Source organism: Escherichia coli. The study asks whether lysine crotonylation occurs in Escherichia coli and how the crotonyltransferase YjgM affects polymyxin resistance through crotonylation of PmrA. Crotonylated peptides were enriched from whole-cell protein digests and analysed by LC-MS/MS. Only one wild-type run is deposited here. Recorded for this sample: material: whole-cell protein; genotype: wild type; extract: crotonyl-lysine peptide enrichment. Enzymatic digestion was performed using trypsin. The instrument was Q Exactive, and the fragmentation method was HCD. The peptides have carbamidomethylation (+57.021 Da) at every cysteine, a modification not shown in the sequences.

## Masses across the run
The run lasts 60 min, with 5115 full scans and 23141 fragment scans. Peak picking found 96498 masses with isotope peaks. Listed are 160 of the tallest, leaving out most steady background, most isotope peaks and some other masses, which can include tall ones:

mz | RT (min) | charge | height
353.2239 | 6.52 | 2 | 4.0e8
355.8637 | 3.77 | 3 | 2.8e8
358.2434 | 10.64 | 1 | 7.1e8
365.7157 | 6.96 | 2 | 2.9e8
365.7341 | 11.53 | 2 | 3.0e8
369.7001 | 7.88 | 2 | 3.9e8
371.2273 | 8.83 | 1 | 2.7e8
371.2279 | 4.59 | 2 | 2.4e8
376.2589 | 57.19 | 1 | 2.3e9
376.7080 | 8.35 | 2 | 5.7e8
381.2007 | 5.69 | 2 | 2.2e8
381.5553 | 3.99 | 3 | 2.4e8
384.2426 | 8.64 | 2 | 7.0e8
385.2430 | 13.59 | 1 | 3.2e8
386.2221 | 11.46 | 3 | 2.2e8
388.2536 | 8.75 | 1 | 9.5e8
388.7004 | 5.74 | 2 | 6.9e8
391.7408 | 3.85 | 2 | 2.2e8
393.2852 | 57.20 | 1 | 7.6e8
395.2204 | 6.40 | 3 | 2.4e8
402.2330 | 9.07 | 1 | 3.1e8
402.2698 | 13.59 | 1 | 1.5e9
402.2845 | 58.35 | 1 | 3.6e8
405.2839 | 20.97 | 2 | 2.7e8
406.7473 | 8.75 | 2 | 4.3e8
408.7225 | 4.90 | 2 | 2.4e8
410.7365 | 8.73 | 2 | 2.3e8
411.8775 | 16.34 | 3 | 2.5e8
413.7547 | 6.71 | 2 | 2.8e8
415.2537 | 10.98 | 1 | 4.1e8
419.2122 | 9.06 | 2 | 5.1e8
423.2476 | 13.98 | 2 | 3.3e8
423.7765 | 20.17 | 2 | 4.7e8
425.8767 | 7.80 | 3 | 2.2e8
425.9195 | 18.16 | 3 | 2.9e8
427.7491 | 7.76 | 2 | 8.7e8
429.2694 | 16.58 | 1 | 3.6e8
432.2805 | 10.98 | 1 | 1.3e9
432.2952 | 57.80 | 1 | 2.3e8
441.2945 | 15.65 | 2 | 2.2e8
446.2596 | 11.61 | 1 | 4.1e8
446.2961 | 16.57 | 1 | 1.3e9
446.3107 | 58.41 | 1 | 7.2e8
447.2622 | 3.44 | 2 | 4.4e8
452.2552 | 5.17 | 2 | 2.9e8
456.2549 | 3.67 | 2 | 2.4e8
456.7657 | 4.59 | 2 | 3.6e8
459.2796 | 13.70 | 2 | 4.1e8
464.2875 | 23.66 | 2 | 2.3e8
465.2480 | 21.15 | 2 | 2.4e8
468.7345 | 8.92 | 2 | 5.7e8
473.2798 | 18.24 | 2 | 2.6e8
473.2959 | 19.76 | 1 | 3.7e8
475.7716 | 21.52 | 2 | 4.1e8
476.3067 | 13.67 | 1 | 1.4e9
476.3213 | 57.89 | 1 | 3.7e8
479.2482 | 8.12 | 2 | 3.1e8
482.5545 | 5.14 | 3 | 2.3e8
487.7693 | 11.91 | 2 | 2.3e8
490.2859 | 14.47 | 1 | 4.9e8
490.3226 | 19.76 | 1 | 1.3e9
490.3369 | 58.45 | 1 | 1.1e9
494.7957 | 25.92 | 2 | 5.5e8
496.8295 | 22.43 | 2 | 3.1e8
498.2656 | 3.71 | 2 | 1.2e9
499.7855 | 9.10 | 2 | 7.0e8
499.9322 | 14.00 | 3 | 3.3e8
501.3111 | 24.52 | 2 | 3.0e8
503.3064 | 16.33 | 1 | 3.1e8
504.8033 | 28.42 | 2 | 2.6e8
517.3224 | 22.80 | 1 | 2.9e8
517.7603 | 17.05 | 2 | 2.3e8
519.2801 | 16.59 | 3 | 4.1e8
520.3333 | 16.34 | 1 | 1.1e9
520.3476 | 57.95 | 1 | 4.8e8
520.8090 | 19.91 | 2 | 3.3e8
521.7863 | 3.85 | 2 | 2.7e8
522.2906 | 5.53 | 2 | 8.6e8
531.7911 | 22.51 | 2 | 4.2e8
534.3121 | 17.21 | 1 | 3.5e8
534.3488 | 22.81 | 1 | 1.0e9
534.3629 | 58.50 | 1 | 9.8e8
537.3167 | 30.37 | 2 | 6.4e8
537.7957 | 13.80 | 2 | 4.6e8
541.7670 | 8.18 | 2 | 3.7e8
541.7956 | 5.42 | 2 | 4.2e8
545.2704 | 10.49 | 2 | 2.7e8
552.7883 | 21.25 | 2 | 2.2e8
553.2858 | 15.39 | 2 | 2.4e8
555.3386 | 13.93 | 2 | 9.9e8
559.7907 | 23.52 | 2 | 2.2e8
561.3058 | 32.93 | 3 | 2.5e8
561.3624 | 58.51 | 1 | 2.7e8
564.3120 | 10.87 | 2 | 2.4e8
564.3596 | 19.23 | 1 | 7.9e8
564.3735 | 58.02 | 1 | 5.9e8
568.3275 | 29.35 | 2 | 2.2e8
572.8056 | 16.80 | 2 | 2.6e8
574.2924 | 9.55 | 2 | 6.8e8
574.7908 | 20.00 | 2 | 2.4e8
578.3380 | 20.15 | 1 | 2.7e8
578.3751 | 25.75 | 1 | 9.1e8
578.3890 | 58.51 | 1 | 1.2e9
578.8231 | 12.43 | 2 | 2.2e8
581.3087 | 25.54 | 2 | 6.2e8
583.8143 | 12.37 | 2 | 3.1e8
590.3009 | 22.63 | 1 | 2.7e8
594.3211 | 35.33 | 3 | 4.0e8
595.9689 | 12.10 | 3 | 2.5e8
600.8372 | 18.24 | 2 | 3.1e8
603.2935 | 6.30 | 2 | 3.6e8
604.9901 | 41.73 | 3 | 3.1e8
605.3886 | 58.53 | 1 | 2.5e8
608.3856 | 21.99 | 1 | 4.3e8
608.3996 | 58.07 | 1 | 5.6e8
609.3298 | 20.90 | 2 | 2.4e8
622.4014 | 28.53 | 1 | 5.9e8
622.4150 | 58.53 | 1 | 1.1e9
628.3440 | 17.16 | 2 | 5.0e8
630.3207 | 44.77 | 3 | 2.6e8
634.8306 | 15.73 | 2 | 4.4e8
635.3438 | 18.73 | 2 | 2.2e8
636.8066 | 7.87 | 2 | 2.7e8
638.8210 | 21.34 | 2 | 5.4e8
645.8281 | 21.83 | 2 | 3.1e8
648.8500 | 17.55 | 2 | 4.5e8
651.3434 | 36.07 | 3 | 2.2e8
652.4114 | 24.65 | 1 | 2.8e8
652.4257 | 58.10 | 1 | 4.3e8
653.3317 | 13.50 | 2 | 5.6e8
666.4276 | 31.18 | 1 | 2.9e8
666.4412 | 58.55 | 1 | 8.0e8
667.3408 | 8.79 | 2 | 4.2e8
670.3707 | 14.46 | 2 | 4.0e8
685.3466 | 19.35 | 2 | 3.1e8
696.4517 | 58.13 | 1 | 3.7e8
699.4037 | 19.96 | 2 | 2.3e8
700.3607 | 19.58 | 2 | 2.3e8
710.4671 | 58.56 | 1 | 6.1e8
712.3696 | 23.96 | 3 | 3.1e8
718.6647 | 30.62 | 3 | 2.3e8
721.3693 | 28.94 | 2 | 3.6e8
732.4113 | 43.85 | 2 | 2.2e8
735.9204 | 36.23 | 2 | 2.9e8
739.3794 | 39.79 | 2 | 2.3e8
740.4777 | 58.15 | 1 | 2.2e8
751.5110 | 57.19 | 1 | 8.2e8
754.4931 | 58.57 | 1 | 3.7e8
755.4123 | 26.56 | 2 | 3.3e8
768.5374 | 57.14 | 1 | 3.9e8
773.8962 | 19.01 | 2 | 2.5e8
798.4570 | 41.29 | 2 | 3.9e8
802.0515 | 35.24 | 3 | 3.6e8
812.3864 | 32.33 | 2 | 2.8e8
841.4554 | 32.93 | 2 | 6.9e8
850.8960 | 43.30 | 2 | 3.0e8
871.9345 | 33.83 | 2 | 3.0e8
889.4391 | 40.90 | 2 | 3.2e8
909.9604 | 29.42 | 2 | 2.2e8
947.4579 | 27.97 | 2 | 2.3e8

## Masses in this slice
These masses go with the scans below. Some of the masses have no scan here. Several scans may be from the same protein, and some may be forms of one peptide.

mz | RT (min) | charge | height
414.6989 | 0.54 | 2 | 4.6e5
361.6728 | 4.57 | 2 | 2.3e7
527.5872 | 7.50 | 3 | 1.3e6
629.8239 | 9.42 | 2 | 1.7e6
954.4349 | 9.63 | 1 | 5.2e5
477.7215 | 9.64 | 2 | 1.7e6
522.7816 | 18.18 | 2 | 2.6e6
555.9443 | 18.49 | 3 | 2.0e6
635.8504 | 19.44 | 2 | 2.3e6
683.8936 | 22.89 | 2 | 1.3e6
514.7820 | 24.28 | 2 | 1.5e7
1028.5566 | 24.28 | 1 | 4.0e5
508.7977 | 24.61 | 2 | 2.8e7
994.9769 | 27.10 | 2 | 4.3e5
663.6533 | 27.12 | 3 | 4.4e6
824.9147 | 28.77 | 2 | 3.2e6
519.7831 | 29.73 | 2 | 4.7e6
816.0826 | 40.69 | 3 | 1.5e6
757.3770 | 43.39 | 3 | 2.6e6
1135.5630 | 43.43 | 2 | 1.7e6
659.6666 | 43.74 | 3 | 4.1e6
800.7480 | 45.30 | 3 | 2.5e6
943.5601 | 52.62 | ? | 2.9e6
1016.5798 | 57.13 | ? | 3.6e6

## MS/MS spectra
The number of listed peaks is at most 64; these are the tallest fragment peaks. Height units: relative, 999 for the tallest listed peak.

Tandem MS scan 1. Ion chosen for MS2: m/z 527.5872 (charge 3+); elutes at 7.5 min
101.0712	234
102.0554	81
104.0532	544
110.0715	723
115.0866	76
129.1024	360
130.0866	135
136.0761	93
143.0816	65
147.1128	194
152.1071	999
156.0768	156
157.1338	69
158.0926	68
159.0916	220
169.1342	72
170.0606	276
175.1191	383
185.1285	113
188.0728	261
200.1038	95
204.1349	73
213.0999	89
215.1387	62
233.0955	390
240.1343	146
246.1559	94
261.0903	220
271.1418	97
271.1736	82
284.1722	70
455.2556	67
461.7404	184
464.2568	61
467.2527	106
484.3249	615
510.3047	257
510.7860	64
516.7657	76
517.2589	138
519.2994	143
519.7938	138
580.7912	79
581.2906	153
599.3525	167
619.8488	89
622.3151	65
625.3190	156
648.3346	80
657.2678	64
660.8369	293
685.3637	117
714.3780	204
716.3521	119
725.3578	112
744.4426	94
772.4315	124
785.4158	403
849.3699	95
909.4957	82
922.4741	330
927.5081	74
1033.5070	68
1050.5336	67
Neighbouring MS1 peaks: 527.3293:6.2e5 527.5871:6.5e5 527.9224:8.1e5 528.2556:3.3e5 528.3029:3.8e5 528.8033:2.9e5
Assignment: MEAAQQHADDK[+68.0262]IR
Estimated confidence: 0.99
Source protein: DNA recombination protein RmuC (rmuC, P0AG72)
Peak assignments: imm(Q) (101.0712), imm(E) (102.0554), imm(M) (104.0532), imm(H) (110.0715), internal AA-28 (115.0866), internal AA (143.0816), y(1)-17 (158.0926), y(1) (175.1191), internal AQ (200.1038), a(2) (233.0955), b(2) (261.0903), internal AAQ (271.1418), y(2)-17 (271.1736), y(7)^2 (461.7404), y(3) (484.3249), y(8)-18^2 (516.7657), y(8)-17^2 (517.2589), y(9)-18^2 (580.7912), y(9)-17^2 (581.2906), y(4) (599.3525), y(10)^2 (625.3190), y(11)^2 (660.8369), y(5) (714.3780), y(12)-18^2 (716.3521), y(12)^2 (725.3578), y(6) (785.4158), b(8)-18 (849.3699), y(7) (922.4741), y(8)-17 (1033.5070), y(8) (1050.5336)

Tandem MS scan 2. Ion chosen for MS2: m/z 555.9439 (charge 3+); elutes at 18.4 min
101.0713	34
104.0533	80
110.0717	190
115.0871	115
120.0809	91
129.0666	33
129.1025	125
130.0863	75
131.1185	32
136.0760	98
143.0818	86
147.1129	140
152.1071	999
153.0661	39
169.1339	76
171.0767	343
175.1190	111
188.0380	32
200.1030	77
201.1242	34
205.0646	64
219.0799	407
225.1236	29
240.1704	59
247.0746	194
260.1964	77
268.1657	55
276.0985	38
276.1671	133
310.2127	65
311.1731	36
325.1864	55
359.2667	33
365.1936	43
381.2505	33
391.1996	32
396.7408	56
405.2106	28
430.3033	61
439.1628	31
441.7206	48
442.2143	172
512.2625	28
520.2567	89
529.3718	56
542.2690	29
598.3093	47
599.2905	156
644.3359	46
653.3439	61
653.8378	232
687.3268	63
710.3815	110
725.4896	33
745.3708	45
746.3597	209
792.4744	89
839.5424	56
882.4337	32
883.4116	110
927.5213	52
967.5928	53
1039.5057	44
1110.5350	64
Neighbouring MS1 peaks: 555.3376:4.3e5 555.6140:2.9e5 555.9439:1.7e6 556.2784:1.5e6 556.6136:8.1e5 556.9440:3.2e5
Assignment: no confident match

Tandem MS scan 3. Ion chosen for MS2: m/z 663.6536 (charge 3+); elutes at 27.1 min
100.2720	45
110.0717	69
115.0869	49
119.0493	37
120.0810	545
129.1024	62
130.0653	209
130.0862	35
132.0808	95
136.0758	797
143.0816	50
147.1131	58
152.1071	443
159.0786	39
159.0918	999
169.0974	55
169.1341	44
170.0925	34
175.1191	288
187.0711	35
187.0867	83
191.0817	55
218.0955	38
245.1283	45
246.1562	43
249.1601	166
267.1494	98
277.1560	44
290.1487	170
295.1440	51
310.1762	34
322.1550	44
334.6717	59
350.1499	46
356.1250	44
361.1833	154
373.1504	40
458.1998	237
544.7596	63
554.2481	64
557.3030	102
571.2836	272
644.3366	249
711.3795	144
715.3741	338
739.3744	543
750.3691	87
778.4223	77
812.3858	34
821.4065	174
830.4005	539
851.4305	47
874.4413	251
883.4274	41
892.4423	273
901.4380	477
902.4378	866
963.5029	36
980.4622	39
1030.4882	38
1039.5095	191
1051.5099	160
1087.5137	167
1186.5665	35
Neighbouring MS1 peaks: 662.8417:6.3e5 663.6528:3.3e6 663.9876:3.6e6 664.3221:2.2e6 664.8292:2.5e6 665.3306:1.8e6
Assignment: REGDLPAYWADASK[+68.0262]ADR
Estimated confidence: 0.99
Source protein: UDP-glucose 4-epimerase (galE, P09147)
Peak assignments: imm(Y) (136.0758), imm(W) (159.0918), internal PA (169.0974), y(1) (175.1191), internal EG (187.0711), y(2) (290.1487), internal YW-28 (322.1550), b(6)^2 (334.6717), internal YW (350.1499), y(3) (361.1833), internal WAD (373.1504), b(4) (458.1998), b(9)^2 (544.7596), y(4) (557.3030), b(5) (571.2836), y(5) (644.3366), a(7) (711.3795), y(6) (715.3741), b(7) (739.3744), y(7)-18 (812.3858), y(7) (830.4005), a(8) (874.4413), y(8)-18 (883.4274), y(8) (901.4380), b(8) (902.4378), y(9) (1087.5137)

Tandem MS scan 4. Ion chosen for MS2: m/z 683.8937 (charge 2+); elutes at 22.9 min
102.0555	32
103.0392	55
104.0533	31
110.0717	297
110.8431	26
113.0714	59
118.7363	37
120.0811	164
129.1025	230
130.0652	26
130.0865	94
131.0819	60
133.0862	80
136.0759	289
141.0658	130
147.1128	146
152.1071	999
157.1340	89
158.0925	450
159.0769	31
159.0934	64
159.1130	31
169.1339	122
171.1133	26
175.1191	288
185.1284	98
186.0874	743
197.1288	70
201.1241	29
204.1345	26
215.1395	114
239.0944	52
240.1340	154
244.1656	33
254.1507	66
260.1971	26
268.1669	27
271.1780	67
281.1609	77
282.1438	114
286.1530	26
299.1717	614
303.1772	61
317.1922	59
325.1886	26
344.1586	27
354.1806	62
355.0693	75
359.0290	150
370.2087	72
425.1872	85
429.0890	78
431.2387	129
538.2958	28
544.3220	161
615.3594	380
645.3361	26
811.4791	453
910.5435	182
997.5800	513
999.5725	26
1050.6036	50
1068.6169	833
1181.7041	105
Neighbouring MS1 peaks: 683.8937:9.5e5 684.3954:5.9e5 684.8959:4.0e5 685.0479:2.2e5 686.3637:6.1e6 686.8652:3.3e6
Assignment: NAIASVK[+68.0262]AINAAR
Estimated confidence: 0.99
Source protein: L-serine dehydratase 1 (sdaA, P16095)
Peak assignments: internal AS-28 (131.0819), internal AS-18 (141.0658), internal AI-28 (157.1340), a(2) (158.0925), internal AS (159.0769), y(1) (175.1191), internal AI (185.1284), b(2) (186.0874), internal K[+68.0262]A (268.1669), a(3) (271.1780), b(3)-18 (281.1609), b(3)-17 (282.1438), b(3) (299.1717), y(3) (317.1922), b(4) (370.2087), y(4) (431.2387), b(6)-18 (538.2958), y(5) (544.3220), y(6) (615.3594), y(7) (811.4791), y(8) (910.5435), y(9) (997.5800), b(10) (1050.6036), y(10) (1068.6169), y(11) (1181.7041)

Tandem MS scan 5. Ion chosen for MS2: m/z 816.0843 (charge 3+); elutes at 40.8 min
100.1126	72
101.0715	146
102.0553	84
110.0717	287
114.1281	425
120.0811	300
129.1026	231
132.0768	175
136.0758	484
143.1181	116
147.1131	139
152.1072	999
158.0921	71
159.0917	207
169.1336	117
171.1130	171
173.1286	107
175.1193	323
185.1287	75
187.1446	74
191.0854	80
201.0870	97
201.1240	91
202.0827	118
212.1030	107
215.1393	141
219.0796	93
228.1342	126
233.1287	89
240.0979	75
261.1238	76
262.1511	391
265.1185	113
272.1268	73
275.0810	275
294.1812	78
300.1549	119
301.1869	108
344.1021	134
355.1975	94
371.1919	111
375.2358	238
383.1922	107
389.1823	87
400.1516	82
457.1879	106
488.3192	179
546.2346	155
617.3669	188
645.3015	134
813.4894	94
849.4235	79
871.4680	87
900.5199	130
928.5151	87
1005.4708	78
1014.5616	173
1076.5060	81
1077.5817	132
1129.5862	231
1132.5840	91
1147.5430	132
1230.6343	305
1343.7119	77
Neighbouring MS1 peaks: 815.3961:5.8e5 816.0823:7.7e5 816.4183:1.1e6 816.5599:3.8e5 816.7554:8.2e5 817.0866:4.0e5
Assignment: NCSLAVLNSGSLTDNSK[+68.0262]ELLSR
Estimated confidence: 0.90
Source protein: Pyrimidine/purine nucleotide 5'-monophosphate nucleosidase (ppnN, P0ADS0)
Peak assignments: imm(E) (102.0553), y(1)-17 (158.0921), y(1) (175.1193), y(2) (262.1511), b(2) (275.0810), b(3)-18 (344.1021), y(3) (375.2358), b(4)-18 (457.1879), y(4) (488.3192), b(5) (546.2346), y(5) (617.3669), b(6) (645.3015), y(6) (813.4894), y(7) (900.5199), y(8) (1014.5616), y(20)-18^2 (1077.5817), y(9) (1129.5862), y(10) (1230.6343), y(11) (1343.7119)

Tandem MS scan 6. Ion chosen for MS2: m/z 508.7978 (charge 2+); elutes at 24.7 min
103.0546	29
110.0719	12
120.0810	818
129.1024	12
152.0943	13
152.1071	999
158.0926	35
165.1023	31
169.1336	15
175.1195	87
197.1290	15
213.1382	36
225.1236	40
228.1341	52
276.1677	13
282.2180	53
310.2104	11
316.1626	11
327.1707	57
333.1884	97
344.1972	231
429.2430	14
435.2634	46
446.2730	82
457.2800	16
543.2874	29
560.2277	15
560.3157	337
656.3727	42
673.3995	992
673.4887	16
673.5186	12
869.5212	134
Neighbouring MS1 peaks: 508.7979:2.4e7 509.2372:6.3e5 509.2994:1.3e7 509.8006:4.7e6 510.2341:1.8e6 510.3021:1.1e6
Assignment: FK[+68.0262]LNLGTR
Estimated confidence: 0.99
Source protein: DNA-binding dual transcriptional regulator OmpR (ompR, P0AA18)
Peak assignments: imm(F) (120.0810), y(1)-17 (158.0926), y(1) (175.1195), internal LN (228.1341), y(2) (276.1677), internal K[+68.0262]L-28 (282.2180), internal K[+68.0262]L (310.2104), y(3)-17 (316.1626), b(2)-17 (327.1707), y(3) (333.1884), b(2) (344.1972), y(4)-17 (429.2430), y(7)^2 (435.2634), y(4) (446.2730), b(3) (457.2800), y(5)-17 (543.2874), y(5) (560.3157), y(6)-17 (656.3727), y(6) (673.3995), y(7) (869.5212)

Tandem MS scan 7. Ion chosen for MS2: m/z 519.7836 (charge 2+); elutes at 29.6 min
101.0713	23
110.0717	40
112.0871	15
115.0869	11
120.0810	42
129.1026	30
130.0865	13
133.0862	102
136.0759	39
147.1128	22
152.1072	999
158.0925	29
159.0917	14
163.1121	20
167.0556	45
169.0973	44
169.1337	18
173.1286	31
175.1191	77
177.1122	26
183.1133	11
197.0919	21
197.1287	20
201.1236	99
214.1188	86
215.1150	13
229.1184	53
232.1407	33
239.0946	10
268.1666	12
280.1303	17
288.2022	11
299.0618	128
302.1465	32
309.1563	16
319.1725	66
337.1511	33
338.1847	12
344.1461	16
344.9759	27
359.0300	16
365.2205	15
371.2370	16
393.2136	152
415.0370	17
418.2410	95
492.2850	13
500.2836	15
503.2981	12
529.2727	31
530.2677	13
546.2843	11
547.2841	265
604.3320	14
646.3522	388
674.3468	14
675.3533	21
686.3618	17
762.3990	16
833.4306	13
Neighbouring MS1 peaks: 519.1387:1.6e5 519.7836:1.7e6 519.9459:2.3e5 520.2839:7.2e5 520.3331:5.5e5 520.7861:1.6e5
Assignment: no reliable match

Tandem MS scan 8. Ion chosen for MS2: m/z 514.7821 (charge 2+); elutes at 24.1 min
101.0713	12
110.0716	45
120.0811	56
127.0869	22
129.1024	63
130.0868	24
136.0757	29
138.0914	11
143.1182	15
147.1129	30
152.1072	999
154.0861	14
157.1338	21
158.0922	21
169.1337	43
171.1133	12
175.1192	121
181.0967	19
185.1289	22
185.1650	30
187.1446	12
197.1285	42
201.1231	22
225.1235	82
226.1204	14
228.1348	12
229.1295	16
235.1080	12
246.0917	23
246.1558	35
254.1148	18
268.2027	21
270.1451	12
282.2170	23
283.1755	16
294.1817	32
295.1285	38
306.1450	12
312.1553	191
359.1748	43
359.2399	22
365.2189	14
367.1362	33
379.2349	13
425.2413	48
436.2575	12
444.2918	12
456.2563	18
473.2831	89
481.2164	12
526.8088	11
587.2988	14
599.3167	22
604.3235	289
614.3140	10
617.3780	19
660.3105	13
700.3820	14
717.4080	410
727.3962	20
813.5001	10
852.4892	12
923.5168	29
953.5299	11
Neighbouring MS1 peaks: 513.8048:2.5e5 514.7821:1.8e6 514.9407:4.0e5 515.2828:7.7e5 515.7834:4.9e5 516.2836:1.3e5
Assignment: DK[+68.0262]LMNLAR
Estimated confidence: 0.99
Source protein: DNA-binding dual transcriptional regulator OmpR (ompR, P0AA18)
Peak assignments: y(1)-17 (158.0922), y(1) (175.1192), y(2)-17 (229.1295), y(2) (246.1558), b(2)-17 (295.1285), b(2) (312.1553), internal LMN (359.1748), y(3) (359.2399), b(3) (425.2413), y(4)-17 (456.2563), y(4) (473.2831), y(5)-17 (587.2988), y(5) (604.3235), y(6)-17 (700.3820), y(6) (717.4080)

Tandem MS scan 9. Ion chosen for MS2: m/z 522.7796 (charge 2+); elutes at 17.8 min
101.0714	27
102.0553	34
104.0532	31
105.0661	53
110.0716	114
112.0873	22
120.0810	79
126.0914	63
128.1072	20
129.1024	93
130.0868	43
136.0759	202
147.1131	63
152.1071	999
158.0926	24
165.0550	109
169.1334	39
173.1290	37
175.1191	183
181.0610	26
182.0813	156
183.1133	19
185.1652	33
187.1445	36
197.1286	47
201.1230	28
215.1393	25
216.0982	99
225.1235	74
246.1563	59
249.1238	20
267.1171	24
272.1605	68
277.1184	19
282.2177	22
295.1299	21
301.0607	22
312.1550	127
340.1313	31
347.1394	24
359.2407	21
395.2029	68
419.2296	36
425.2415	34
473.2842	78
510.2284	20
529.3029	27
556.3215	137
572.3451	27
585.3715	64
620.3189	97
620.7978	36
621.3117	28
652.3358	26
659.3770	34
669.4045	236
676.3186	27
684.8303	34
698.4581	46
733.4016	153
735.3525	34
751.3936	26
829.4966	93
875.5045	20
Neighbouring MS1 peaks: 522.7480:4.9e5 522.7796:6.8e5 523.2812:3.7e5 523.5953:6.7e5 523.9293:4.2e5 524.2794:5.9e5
Relative to scan 8, the neutral mass is about 15.99 Da heavier. Recurring here: scan 8's b(2), b(3), y(1), y(2), y(3) and y(4). Moved by the same mass: scan 8's y(5) to 620.3189, y(6) to 733.4016.
Assignment: DK[+68.0262]LM[+15.9949]NLAR
Estimated confidence: 0.99
Source protein: DNA-binding dual transcriptional regulator OmpR (ompR, P0AA18)
Peak assignments: imm(M) (104.0532), imm(R-17) (112.0873), y(1)-17 (158.0926), y(1) (175.1191), y(2) (246.1563), b(2)-17 (295.1299), b(2) (312.1550), y(3) (359.2407), b(3) (425.2415), y(4) (473.2842), y(5)-64 (556.3215), y(5) (620.3189), y(6)-64 (669.4045), y(6) (733.4016)

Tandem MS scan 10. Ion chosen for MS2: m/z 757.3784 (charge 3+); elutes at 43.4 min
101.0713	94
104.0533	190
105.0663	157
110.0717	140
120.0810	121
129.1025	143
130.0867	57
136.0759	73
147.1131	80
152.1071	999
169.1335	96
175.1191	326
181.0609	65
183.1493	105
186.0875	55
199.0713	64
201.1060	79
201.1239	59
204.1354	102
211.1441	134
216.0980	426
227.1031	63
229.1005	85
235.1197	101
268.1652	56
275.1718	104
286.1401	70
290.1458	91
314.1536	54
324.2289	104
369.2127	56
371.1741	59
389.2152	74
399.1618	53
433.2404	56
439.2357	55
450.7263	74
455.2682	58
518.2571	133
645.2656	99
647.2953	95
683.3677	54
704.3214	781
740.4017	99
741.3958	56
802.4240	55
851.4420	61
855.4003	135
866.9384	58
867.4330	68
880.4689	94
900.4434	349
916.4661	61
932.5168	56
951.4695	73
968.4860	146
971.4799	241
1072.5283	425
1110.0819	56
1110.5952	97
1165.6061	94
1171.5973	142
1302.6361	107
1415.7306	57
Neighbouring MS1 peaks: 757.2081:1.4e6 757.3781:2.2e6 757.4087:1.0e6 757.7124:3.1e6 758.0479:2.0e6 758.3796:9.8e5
Assignment: SQSNPMPIIMVTAK[+68.0262]GEEVDR
Estimated confidence: 0.99
Source protein: DNA-binding dual transcriptional regulator OmpR (ompR, P0AA18)
Peak assignments: imm(Q) (101.0713), imm(M) (104.0533), y(1) (175.1191), internal PI-28 (183.1493), b(2)-17 (199.0713), internal PM-28 (201.1060), internal VT (201.1239), internal PI (211.1441), b(2) (216.0980), internal PM (229.1005), internal AK[+68.0262] (268.1652), y(2) (290.1458), internal PII (324.2289), internal TAK[+68.0262] (369.2127), y(3) (389.2152), b(4)-18 (399.1618), internal PMPI (439.2357), y(7)^2 (450.7263), internal MPII (455.2682), y(4) (518.2571), b(6) (645.2656), y(5) (647.2953), y(6) (704.3214), b(8) (855.4003), y(7) (900.4434), b(9)-17 (951.4695), b(9) (968.4860), y(8) (971.4799), y(9) (1072.5283), y(10) (1171.5973), y(11) (1302.6361), y(12) (1415.7306)

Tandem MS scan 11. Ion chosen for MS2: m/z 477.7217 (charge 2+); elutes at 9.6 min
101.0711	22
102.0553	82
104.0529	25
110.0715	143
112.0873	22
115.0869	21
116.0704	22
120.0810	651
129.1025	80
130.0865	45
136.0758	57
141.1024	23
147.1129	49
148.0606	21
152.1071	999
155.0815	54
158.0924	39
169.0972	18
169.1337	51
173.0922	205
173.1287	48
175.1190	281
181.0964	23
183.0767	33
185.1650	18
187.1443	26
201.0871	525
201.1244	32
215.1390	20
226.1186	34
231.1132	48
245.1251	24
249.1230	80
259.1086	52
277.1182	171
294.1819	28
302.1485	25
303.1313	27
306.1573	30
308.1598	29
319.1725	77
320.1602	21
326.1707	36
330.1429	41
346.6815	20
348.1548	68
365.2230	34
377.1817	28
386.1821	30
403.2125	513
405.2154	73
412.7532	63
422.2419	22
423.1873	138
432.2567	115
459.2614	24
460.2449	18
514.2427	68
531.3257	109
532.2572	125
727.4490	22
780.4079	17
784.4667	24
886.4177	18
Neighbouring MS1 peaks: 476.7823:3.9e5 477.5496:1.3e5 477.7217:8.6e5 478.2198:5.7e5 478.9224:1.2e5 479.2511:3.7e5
Assignment: [-17.0265]-QDK[+68.0262]EPMR
Estimated confidence: 0.99
Source protein: UDP-N-acetylmuramate--L-alanine ligase (murC, P65471)
Peak assignments: imm(Q) (101.0711), imm(E) (102.0553), imm(M) (104.0529), imm(R-17) (112.0873), y(1)-17 (158.0924), y(1) (175.1190), y(2) (306.1573), y(3)-17 (386.1821), y(3) (403.2125), b(3) (423.1873), y(4)-18 (514.2427), y(4) (532.2572)

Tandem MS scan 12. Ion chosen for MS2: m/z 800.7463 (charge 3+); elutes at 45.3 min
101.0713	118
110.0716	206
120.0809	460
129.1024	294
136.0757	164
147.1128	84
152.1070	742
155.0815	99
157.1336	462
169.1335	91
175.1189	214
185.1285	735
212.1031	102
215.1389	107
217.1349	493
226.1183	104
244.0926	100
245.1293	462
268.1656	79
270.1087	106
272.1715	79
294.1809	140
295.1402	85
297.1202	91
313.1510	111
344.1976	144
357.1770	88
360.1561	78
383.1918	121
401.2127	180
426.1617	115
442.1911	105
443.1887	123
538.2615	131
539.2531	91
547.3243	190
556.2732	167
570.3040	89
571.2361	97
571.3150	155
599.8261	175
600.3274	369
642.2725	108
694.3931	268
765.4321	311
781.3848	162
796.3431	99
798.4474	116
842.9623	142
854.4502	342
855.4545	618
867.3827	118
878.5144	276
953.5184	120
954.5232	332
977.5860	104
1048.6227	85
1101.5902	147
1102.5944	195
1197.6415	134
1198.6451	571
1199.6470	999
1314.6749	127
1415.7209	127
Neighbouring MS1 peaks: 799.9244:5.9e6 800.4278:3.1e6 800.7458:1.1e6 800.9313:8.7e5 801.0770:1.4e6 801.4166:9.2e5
Assignment: QANELPGAPSQEEAVIAFGK[+68.0262]FK picked at isotope +1
Estimated confidence: 0.90
Source protein: DNA-binding dual transcriptional regulator OmpR (ompR, P0AA18)
Peak assignments: a(1) (101.0713), imm(F) (120.0809), y(1)-18 (129.1024), y(1) (147.1128), internal PGA (226.1183), internal LPG (268.1656), y(2) (294.1809), internal PSQ-18 (295.1402), b(3)-17 (297.1202), internal PSQ (313.1510), internal NEL (357.1770), b(4)-17 (426.1617), internal PSQE (442.1911), b(4) (443.1887), b(5)-18 (538.2615), y(4) (547.3243), b(5) (556.2732), internal PSQEE (571.2361), internal PSQEEA (642.2725), y(5) (694.3931), y(6) (765.4321), b(8) (781.3848), y(7) (878.5144), y(8) (977.5860), y(9) (1048.6227)

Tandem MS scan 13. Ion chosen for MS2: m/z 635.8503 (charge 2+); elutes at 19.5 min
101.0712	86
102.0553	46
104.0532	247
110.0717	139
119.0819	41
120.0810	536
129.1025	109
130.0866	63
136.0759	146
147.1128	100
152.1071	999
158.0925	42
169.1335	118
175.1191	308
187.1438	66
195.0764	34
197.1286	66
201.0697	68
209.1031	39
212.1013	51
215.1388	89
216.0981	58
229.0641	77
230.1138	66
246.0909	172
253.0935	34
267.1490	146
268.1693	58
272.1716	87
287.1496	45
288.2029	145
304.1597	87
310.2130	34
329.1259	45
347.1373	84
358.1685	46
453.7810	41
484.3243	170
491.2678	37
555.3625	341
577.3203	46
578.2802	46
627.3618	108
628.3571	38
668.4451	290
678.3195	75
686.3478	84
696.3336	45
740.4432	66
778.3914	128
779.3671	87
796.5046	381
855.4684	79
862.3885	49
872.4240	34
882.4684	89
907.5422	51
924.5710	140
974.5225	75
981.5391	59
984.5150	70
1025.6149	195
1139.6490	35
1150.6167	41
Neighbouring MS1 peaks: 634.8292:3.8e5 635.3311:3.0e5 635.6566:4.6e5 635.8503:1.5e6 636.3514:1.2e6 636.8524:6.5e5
Assignment: MNTQQLAK[+68.0262]LR
Estimated confidence: 0.99
Source protein: UDP-N-acetylmuramate--L-alanine ligase (murC, P65471)
Peak assignments: imm(Q) (101.0712), imm(M) (104.0532), y(1)-17 (158.0925), y(1) (175.1191), b(2)-17 (229.0641), b(2) (246.0909), y(2) (288.2029), b(3)-18 (329.1259), b(3) (347.1373), y(3) (484.3243), y(4) (555.3625), y(5) (668.4451), y(6) (796.5046), y(7)-17 (907.5422), y(7) (924.5710), y(8) (1025.6149), y(9) (1139.6490)

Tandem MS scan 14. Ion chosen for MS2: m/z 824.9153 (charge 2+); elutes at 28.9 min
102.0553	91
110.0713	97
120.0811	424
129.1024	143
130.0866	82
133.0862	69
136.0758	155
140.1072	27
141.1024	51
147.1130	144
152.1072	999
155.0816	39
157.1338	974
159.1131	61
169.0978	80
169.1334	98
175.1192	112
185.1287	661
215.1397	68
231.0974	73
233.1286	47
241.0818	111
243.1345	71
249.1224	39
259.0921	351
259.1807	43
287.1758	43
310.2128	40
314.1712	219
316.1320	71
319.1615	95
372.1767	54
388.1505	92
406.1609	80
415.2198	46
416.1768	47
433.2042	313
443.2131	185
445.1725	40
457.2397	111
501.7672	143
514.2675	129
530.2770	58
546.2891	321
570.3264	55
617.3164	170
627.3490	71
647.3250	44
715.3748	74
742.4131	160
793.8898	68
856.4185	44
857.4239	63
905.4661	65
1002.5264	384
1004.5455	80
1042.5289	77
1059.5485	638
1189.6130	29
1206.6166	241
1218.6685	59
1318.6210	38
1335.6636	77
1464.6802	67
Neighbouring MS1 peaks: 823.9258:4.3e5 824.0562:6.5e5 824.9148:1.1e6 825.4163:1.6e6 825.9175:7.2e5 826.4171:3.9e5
Assignment: AIEEFGPYK[+68.0262]INGDK
Estimated confidence: 0.99
Source protein: Pyrimidine/purine nucleotide 5'-monophosphate nucleosidase (ppnN, P0ADS0)
Peak assignments: imm(E) (102.0553), imm(F) (120.0811), y(1)-18 (129.1024), y(1)-17 (130.0866), imm(Y) (136.0758), y(1) (147.1130), internal GP (155.0816), a(2) (157.1338), b(2) (185.1287), internal IE-28 (215.1397), internal EE-28 (231.0974), internal EE-18 (241.0818), internal IE (243.1345), internal EE (259.0921), internal K[+68.0262]I (310.2128), b(3) (314.1712), y(3) (319.1615), internal IEE (372.1767), internal EEF-18 (388.1505), internal EEF (406.1609), a(4) (415.2198), y(4)-17 (416.1768), y(4) (433.2042), b(4) (443.2131), y(8)^2 (501.7672), internal GPYK[+68.0262] (514.2675), y(9)^2 (530.2770), y(5) (546.2891), internal PYK[+68.0262]I (570.3264), y(6) (742.4131), y(7) (905.4661), y(8) (1002.5264), y(9)-17 (1042.5289), y(9) (1059.5485), y(10) (1206.6166), y(11)-17 (1318.6210), y(11) (1335.6636)

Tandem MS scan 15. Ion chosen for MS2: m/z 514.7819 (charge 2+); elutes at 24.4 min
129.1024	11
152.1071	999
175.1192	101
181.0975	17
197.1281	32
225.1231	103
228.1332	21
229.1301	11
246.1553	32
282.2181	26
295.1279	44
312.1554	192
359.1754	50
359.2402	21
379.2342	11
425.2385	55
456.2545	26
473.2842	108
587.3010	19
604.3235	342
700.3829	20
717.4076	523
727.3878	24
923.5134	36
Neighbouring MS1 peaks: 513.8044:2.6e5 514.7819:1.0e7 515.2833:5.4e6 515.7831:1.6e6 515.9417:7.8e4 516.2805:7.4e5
The same precursor as scan 8 and at about the same time. Recurring here: that scan's b(2), b(3), y(1), y(2), y(3), y(4), y(5) and y(6).
Assignment: DK[+68.0262]LMNLAR
Estimated confidence: 0.99
Source protein: DNA-binding dual transcriptional regulator OmpR (ompR, P0AA18)
Peak assignments: y(1) (175.1192), internal NL (228.1332), y(2)-17 (229.1301), y(2) (246.1553), b(2)-17 (295.1279), b(2) (312.1554), internal LMN (359.1754), y(3) (359.2402), b(3) (425.2385), y(4)-17 (456.2545), y(4) (473.2842), y(5)-17 (587.3010), y(5) (604.3235), y(6)-17 (700.3829), y(6) (717.4076)

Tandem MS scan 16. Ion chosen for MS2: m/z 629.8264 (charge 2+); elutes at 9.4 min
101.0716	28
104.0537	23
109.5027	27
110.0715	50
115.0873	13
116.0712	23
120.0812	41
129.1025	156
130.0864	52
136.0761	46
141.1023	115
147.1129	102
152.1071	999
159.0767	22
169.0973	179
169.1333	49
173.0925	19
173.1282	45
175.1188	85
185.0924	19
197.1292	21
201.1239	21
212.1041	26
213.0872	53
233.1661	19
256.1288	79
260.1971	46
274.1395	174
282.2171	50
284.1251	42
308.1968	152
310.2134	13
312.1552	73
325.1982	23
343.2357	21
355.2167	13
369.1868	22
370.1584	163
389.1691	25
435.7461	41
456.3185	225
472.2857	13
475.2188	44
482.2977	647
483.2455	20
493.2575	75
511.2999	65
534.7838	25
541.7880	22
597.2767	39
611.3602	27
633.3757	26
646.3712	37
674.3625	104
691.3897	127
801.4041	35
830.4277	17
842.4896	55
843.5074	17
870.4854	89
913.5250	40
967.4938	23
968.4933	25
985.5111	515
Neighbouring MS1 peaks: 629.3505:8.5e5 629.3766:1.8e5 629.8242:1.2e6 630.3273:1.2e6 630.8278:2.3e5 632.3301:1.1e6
Assignment: RPASVYK[+68.0262]DPAS
Estimated confidence: 0.99
Source protein: Cytochrome c-type biogenesis protein CcmE (ccmE, P69492)
Peak assignments: imm(Y) (136.0761), y(2)-18 (159.0767), y(3)-18 (256.1288), y(3) (274.1395), internal DPA (284.1251), b(3) (325.1982), y(4) (389.1691), b(7)^2 (435.7461), internal YK[+68.0262]D (475.2188), b(8)^2 (493.2575), b(5) (511.2999), b(9)^2 (541.7880), a(6) (646.3712), b(6) (674.3625), a(7) (842.4896), b(7) (870.4854), b(8)-18 (967.4938), b(8)-17 (968.4933), b(8) (985.5111)

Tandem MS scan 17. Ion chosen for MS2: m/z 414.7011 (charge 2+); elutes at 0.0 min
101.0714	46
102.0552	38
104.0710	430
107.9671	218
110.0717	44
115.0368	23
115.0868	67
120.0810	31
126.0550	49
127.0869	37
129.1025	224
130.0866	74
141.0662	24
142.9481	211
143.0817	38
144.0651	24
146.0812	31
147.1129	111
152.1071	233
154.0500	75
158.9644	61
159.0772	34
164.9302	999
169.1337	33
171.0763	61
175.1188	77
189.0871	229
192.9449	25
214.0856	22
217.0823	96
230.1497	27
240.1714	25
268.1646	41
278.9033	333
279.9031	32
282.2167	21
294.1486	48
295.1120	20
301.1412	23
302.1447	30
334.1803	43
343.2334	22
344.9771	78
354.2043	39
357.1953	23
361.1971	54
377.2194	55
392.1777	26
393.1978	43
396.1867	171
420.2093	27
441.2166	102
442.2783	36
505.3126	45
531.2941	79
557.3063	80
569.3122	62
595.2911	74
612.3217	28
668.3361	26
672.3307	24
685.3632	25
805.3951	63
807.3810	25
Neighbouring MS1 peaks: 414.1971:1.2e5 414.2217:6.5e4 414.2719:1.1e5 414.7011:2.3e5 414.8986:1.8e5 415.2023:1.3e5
Assignment: no reliable match

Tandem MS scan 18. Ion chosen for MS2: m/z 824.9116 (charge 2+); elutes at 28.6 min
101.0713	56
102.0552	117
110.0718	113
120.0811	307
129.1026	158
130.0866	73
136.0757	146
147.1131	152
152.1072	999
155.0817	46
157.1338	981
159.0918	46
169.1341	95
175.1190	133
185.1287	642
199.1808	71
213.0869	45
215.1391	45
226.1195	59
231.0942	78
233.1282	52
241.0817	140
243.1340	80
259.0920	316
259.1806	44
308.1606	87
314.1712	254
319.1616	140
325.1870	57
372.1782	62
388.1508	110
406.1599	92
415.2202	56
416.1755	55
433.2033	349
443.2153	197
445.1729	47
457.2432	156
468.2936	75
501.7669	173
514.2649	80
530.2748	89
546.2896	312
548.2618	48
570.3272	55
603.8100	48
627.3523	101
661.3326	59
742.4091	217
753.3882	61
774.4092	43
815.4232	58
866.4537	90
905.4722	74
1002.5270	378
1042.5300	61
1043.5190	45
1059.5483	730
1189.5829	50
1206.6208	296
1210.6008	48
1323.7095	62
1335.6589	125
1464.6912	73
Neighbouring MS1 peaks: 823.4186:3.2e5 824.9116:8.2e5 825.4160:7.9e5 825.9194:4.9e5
Same precursor as scan 14 and at about the same time. The peaks in common include that scan's y(6), y(7), y(8), y(8)^2, y(9), y(9)^2, y(10) and y(11).
Assignment: AIEEFGPYK[+68.0262]INGDK
Estimated confidence: 0.99
Source protein: Pyrimidine/purine nucleotide 5'-monophosphate nucleosidase (ppnN, P0ADS0)
Peak assignments: imm(E) (102.0552), imm(F) (120.0811), y(1)-18 (129.1026), y(1)-17 (130.0866), imm(Y) (136.0757), y(1) (147.1131), internal GP (155.0817), a(2) (157.1338), b(2) (185.1287), internal IE-28 (215.1391), internal EE-18 (241.0817), internal IE (243.1340), internal EE (259.0920), b(3) (314.1712), y(3) (319.1616), internal IEE (372.1782), internal EEF-18 (388.1508), internal EEF (406.1599), a(4) (415.2202), y(4)-17 (416.1755), y(4) (433.2033), b(4) (443.2153), internal PYK[+68.0262] (457.2432), y(8)^2 (501.7669), internal GPYK[+68.0262] (514.2649), y(9)^2 (530.2748), y(5) (546.2896), internal PYK[+68.0262]I (570.3272), y(10)^2 (603.8100), y(6) (742.4091), y(7) (905.4722), y(8) (1002.5270), y(9)-17 (1042.5300), y(9) (1059.5483), y(10)-17 (1189.5829), y(10) (1206.6208), y(11) (1335.6589), y(12) (1464.6912)

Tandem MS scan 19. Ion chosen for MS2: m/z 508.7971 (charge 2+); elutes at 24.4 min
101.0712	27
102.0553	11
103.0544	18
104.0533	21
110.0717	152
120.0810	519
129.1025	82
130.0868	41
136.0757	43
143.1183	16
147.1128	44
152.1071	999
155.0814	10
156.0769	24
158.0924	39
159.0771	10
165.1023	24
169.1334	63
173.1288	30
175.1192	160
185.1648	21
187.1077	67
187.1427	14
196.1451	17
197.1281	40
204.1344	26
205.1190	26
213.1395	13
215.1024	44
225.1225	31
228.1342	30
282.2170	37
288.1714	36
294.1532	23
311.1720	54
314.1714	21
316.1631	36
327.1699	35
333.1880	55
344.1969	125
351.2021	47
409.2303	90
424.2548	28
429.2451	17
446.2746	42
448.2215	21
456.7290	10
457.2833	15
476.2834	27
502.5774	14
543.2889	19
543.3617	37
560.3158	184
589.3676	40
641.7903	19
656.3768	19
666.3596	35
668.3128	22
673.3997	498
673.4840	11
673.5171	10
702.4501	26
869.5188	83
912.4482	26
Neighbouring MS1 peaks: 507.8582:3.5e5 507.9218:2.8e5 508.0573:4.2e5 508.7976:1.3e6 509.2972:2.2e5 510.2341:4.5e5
The same precursor as scan 6 and at about the same time. Shared peaks include that scan's b(2), b(3), y(1), y(3), y(4), y(5), y(6) and y(7).
Assignment: FK[+68.0262]LNLGTR
Estimated confidence: 0.99
Source protein: DNA-binding dual transcriptional regulator OmpR (ompR, P0AA18)
Peak assignments: imm(F) (120.0810), y(1)-17 (158.0924), internal GT (159.0771), y(1) (175.1192), internal LN (228.1342), y(3)-17 (316.1631), b(2)-17 (327.1699), y(3) (333.1880), b(2) (344.1969), internal K[+68.0262]LN (424.2548), y(4)-17 (429.2451), y(4) (446.2746), b(3) (457.2833), y(5)-17 (543.2889), y(5) (560.3158), y(6)-17 (656.3768), y(6) (673.3997), y(7) (869.5188)

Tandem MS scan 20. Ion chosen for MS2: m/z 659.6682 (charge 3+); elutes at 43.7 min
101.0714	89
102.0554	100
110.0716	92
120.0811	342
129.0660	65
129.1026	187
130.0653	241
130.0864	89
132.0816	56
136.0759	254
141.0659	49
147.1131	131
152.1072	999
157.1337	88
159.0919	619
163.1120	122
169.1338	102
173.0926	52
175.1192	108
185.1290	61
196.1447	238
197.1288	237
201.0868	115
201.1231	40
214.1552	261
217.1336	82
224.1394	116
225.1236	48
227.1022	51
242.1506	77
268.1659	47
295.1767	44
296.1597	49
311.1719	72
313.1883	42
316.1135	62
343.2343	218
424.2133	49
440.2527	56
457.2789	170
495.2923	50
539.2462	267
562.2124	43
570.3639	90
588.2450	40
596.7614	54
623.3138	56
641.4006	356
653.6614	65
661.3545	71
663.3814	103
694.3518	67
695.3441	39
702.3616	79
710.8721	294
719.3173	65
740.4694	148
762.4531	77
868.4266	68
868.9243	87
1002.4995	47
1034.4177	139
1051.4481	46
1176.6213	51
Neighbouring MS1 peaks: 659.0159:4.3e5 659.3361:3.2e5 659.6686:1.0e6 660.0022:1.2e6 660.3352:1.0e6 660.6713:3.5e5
Assignment: unknown

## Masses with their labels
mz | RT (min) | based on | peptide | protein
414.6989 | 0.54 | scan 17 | no label | -
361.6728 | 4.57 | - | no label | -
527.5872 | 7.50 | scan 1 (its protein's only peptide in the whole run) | MEAAQQHADDK[+68.0262]IR | rmuC (rests on one peptide)
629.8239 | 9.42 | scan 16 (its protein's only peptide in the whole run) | RPASVYK[+68.0262]DPAS | ccmE (rests on one peptide)
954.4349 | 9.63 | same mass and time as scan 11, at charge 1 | [-17.0265]-QDK[+68.0262]EPMR | murC
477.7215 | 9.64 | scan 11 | [-17.0265]-QDK[+68.0262]EPMR | murC
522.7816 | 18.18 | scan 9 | DK[+68.0262]LM[+15.9949]NLAR | ompR
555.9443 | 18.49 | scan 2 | no label | -
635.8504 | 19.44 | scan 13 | MNTQQLAK[+68.0262]LR | murC
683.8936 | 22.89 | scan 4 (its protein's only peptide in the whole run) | NAIASVK[+68.0262]AINAAR | sdaA (rests on one peptide)
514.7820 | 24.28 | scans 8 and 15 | DK[+68.0262]LMNLAR | ompR
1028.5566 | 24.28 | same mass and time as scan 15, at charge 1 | DK[+68.0262]LMNLAR | ompR
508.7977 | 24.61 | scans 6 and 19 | FK[+68.0262]LNLGTR | ompR
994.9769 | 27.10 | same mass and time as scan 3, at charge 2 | REGDLPAYWADASK[+68.0262]ADR | galE
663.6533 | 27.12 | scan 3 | REGDLPAYWADASK[+68.0262]ADR | galE
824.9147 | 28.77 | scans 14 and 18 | AIEEFGPYK[+68.0262]INGDK | ppnN
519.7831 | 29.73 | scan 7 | no label | -
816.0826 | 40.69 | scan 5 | NCSLAVLNSGSLTDNSK[+68.0262]ELLSR | ppnN
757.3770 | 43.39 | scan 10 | SQSNPMPIIMVTAK[+68.0262]GEEVDR | ompR
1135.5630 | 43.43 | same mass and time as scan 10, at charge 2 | SQSNPMPIIMVTAK[+68.0262]GEEVDR | ompR
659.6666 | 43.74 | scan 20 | no label | -
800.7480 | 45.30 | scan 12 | QANELPGAPSQEEAVIAFGK[+68.0262]FK picked at isotope +1 | ompR
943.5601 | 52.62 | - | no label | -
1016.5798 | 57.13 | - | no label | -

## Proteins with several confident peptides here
- Scans 5, 14 and 18: 2 peptides of Pyrimidine/purine nucleotide 5'-monophosphate nucleosidase (ppnN, P0ADS0). These scans cover residues 36-57 and 407-420 of its 454 residues.
- Scans 6, 8, 9, 10, 12, 15 and 19: 4 peptides of DNA-binding dual transcriptional regulator OmpR (ompR, P0AA18). These scans cover residues 72-91, 123-150 and 183-190 of its 239 residues.
- Scans 11 and 13: 2 peptides of UDP-N-acetylmuramate--L-alanine ligase (murC, P65471). These scans cover residues 1-10 and 277-283 of its 491 residues.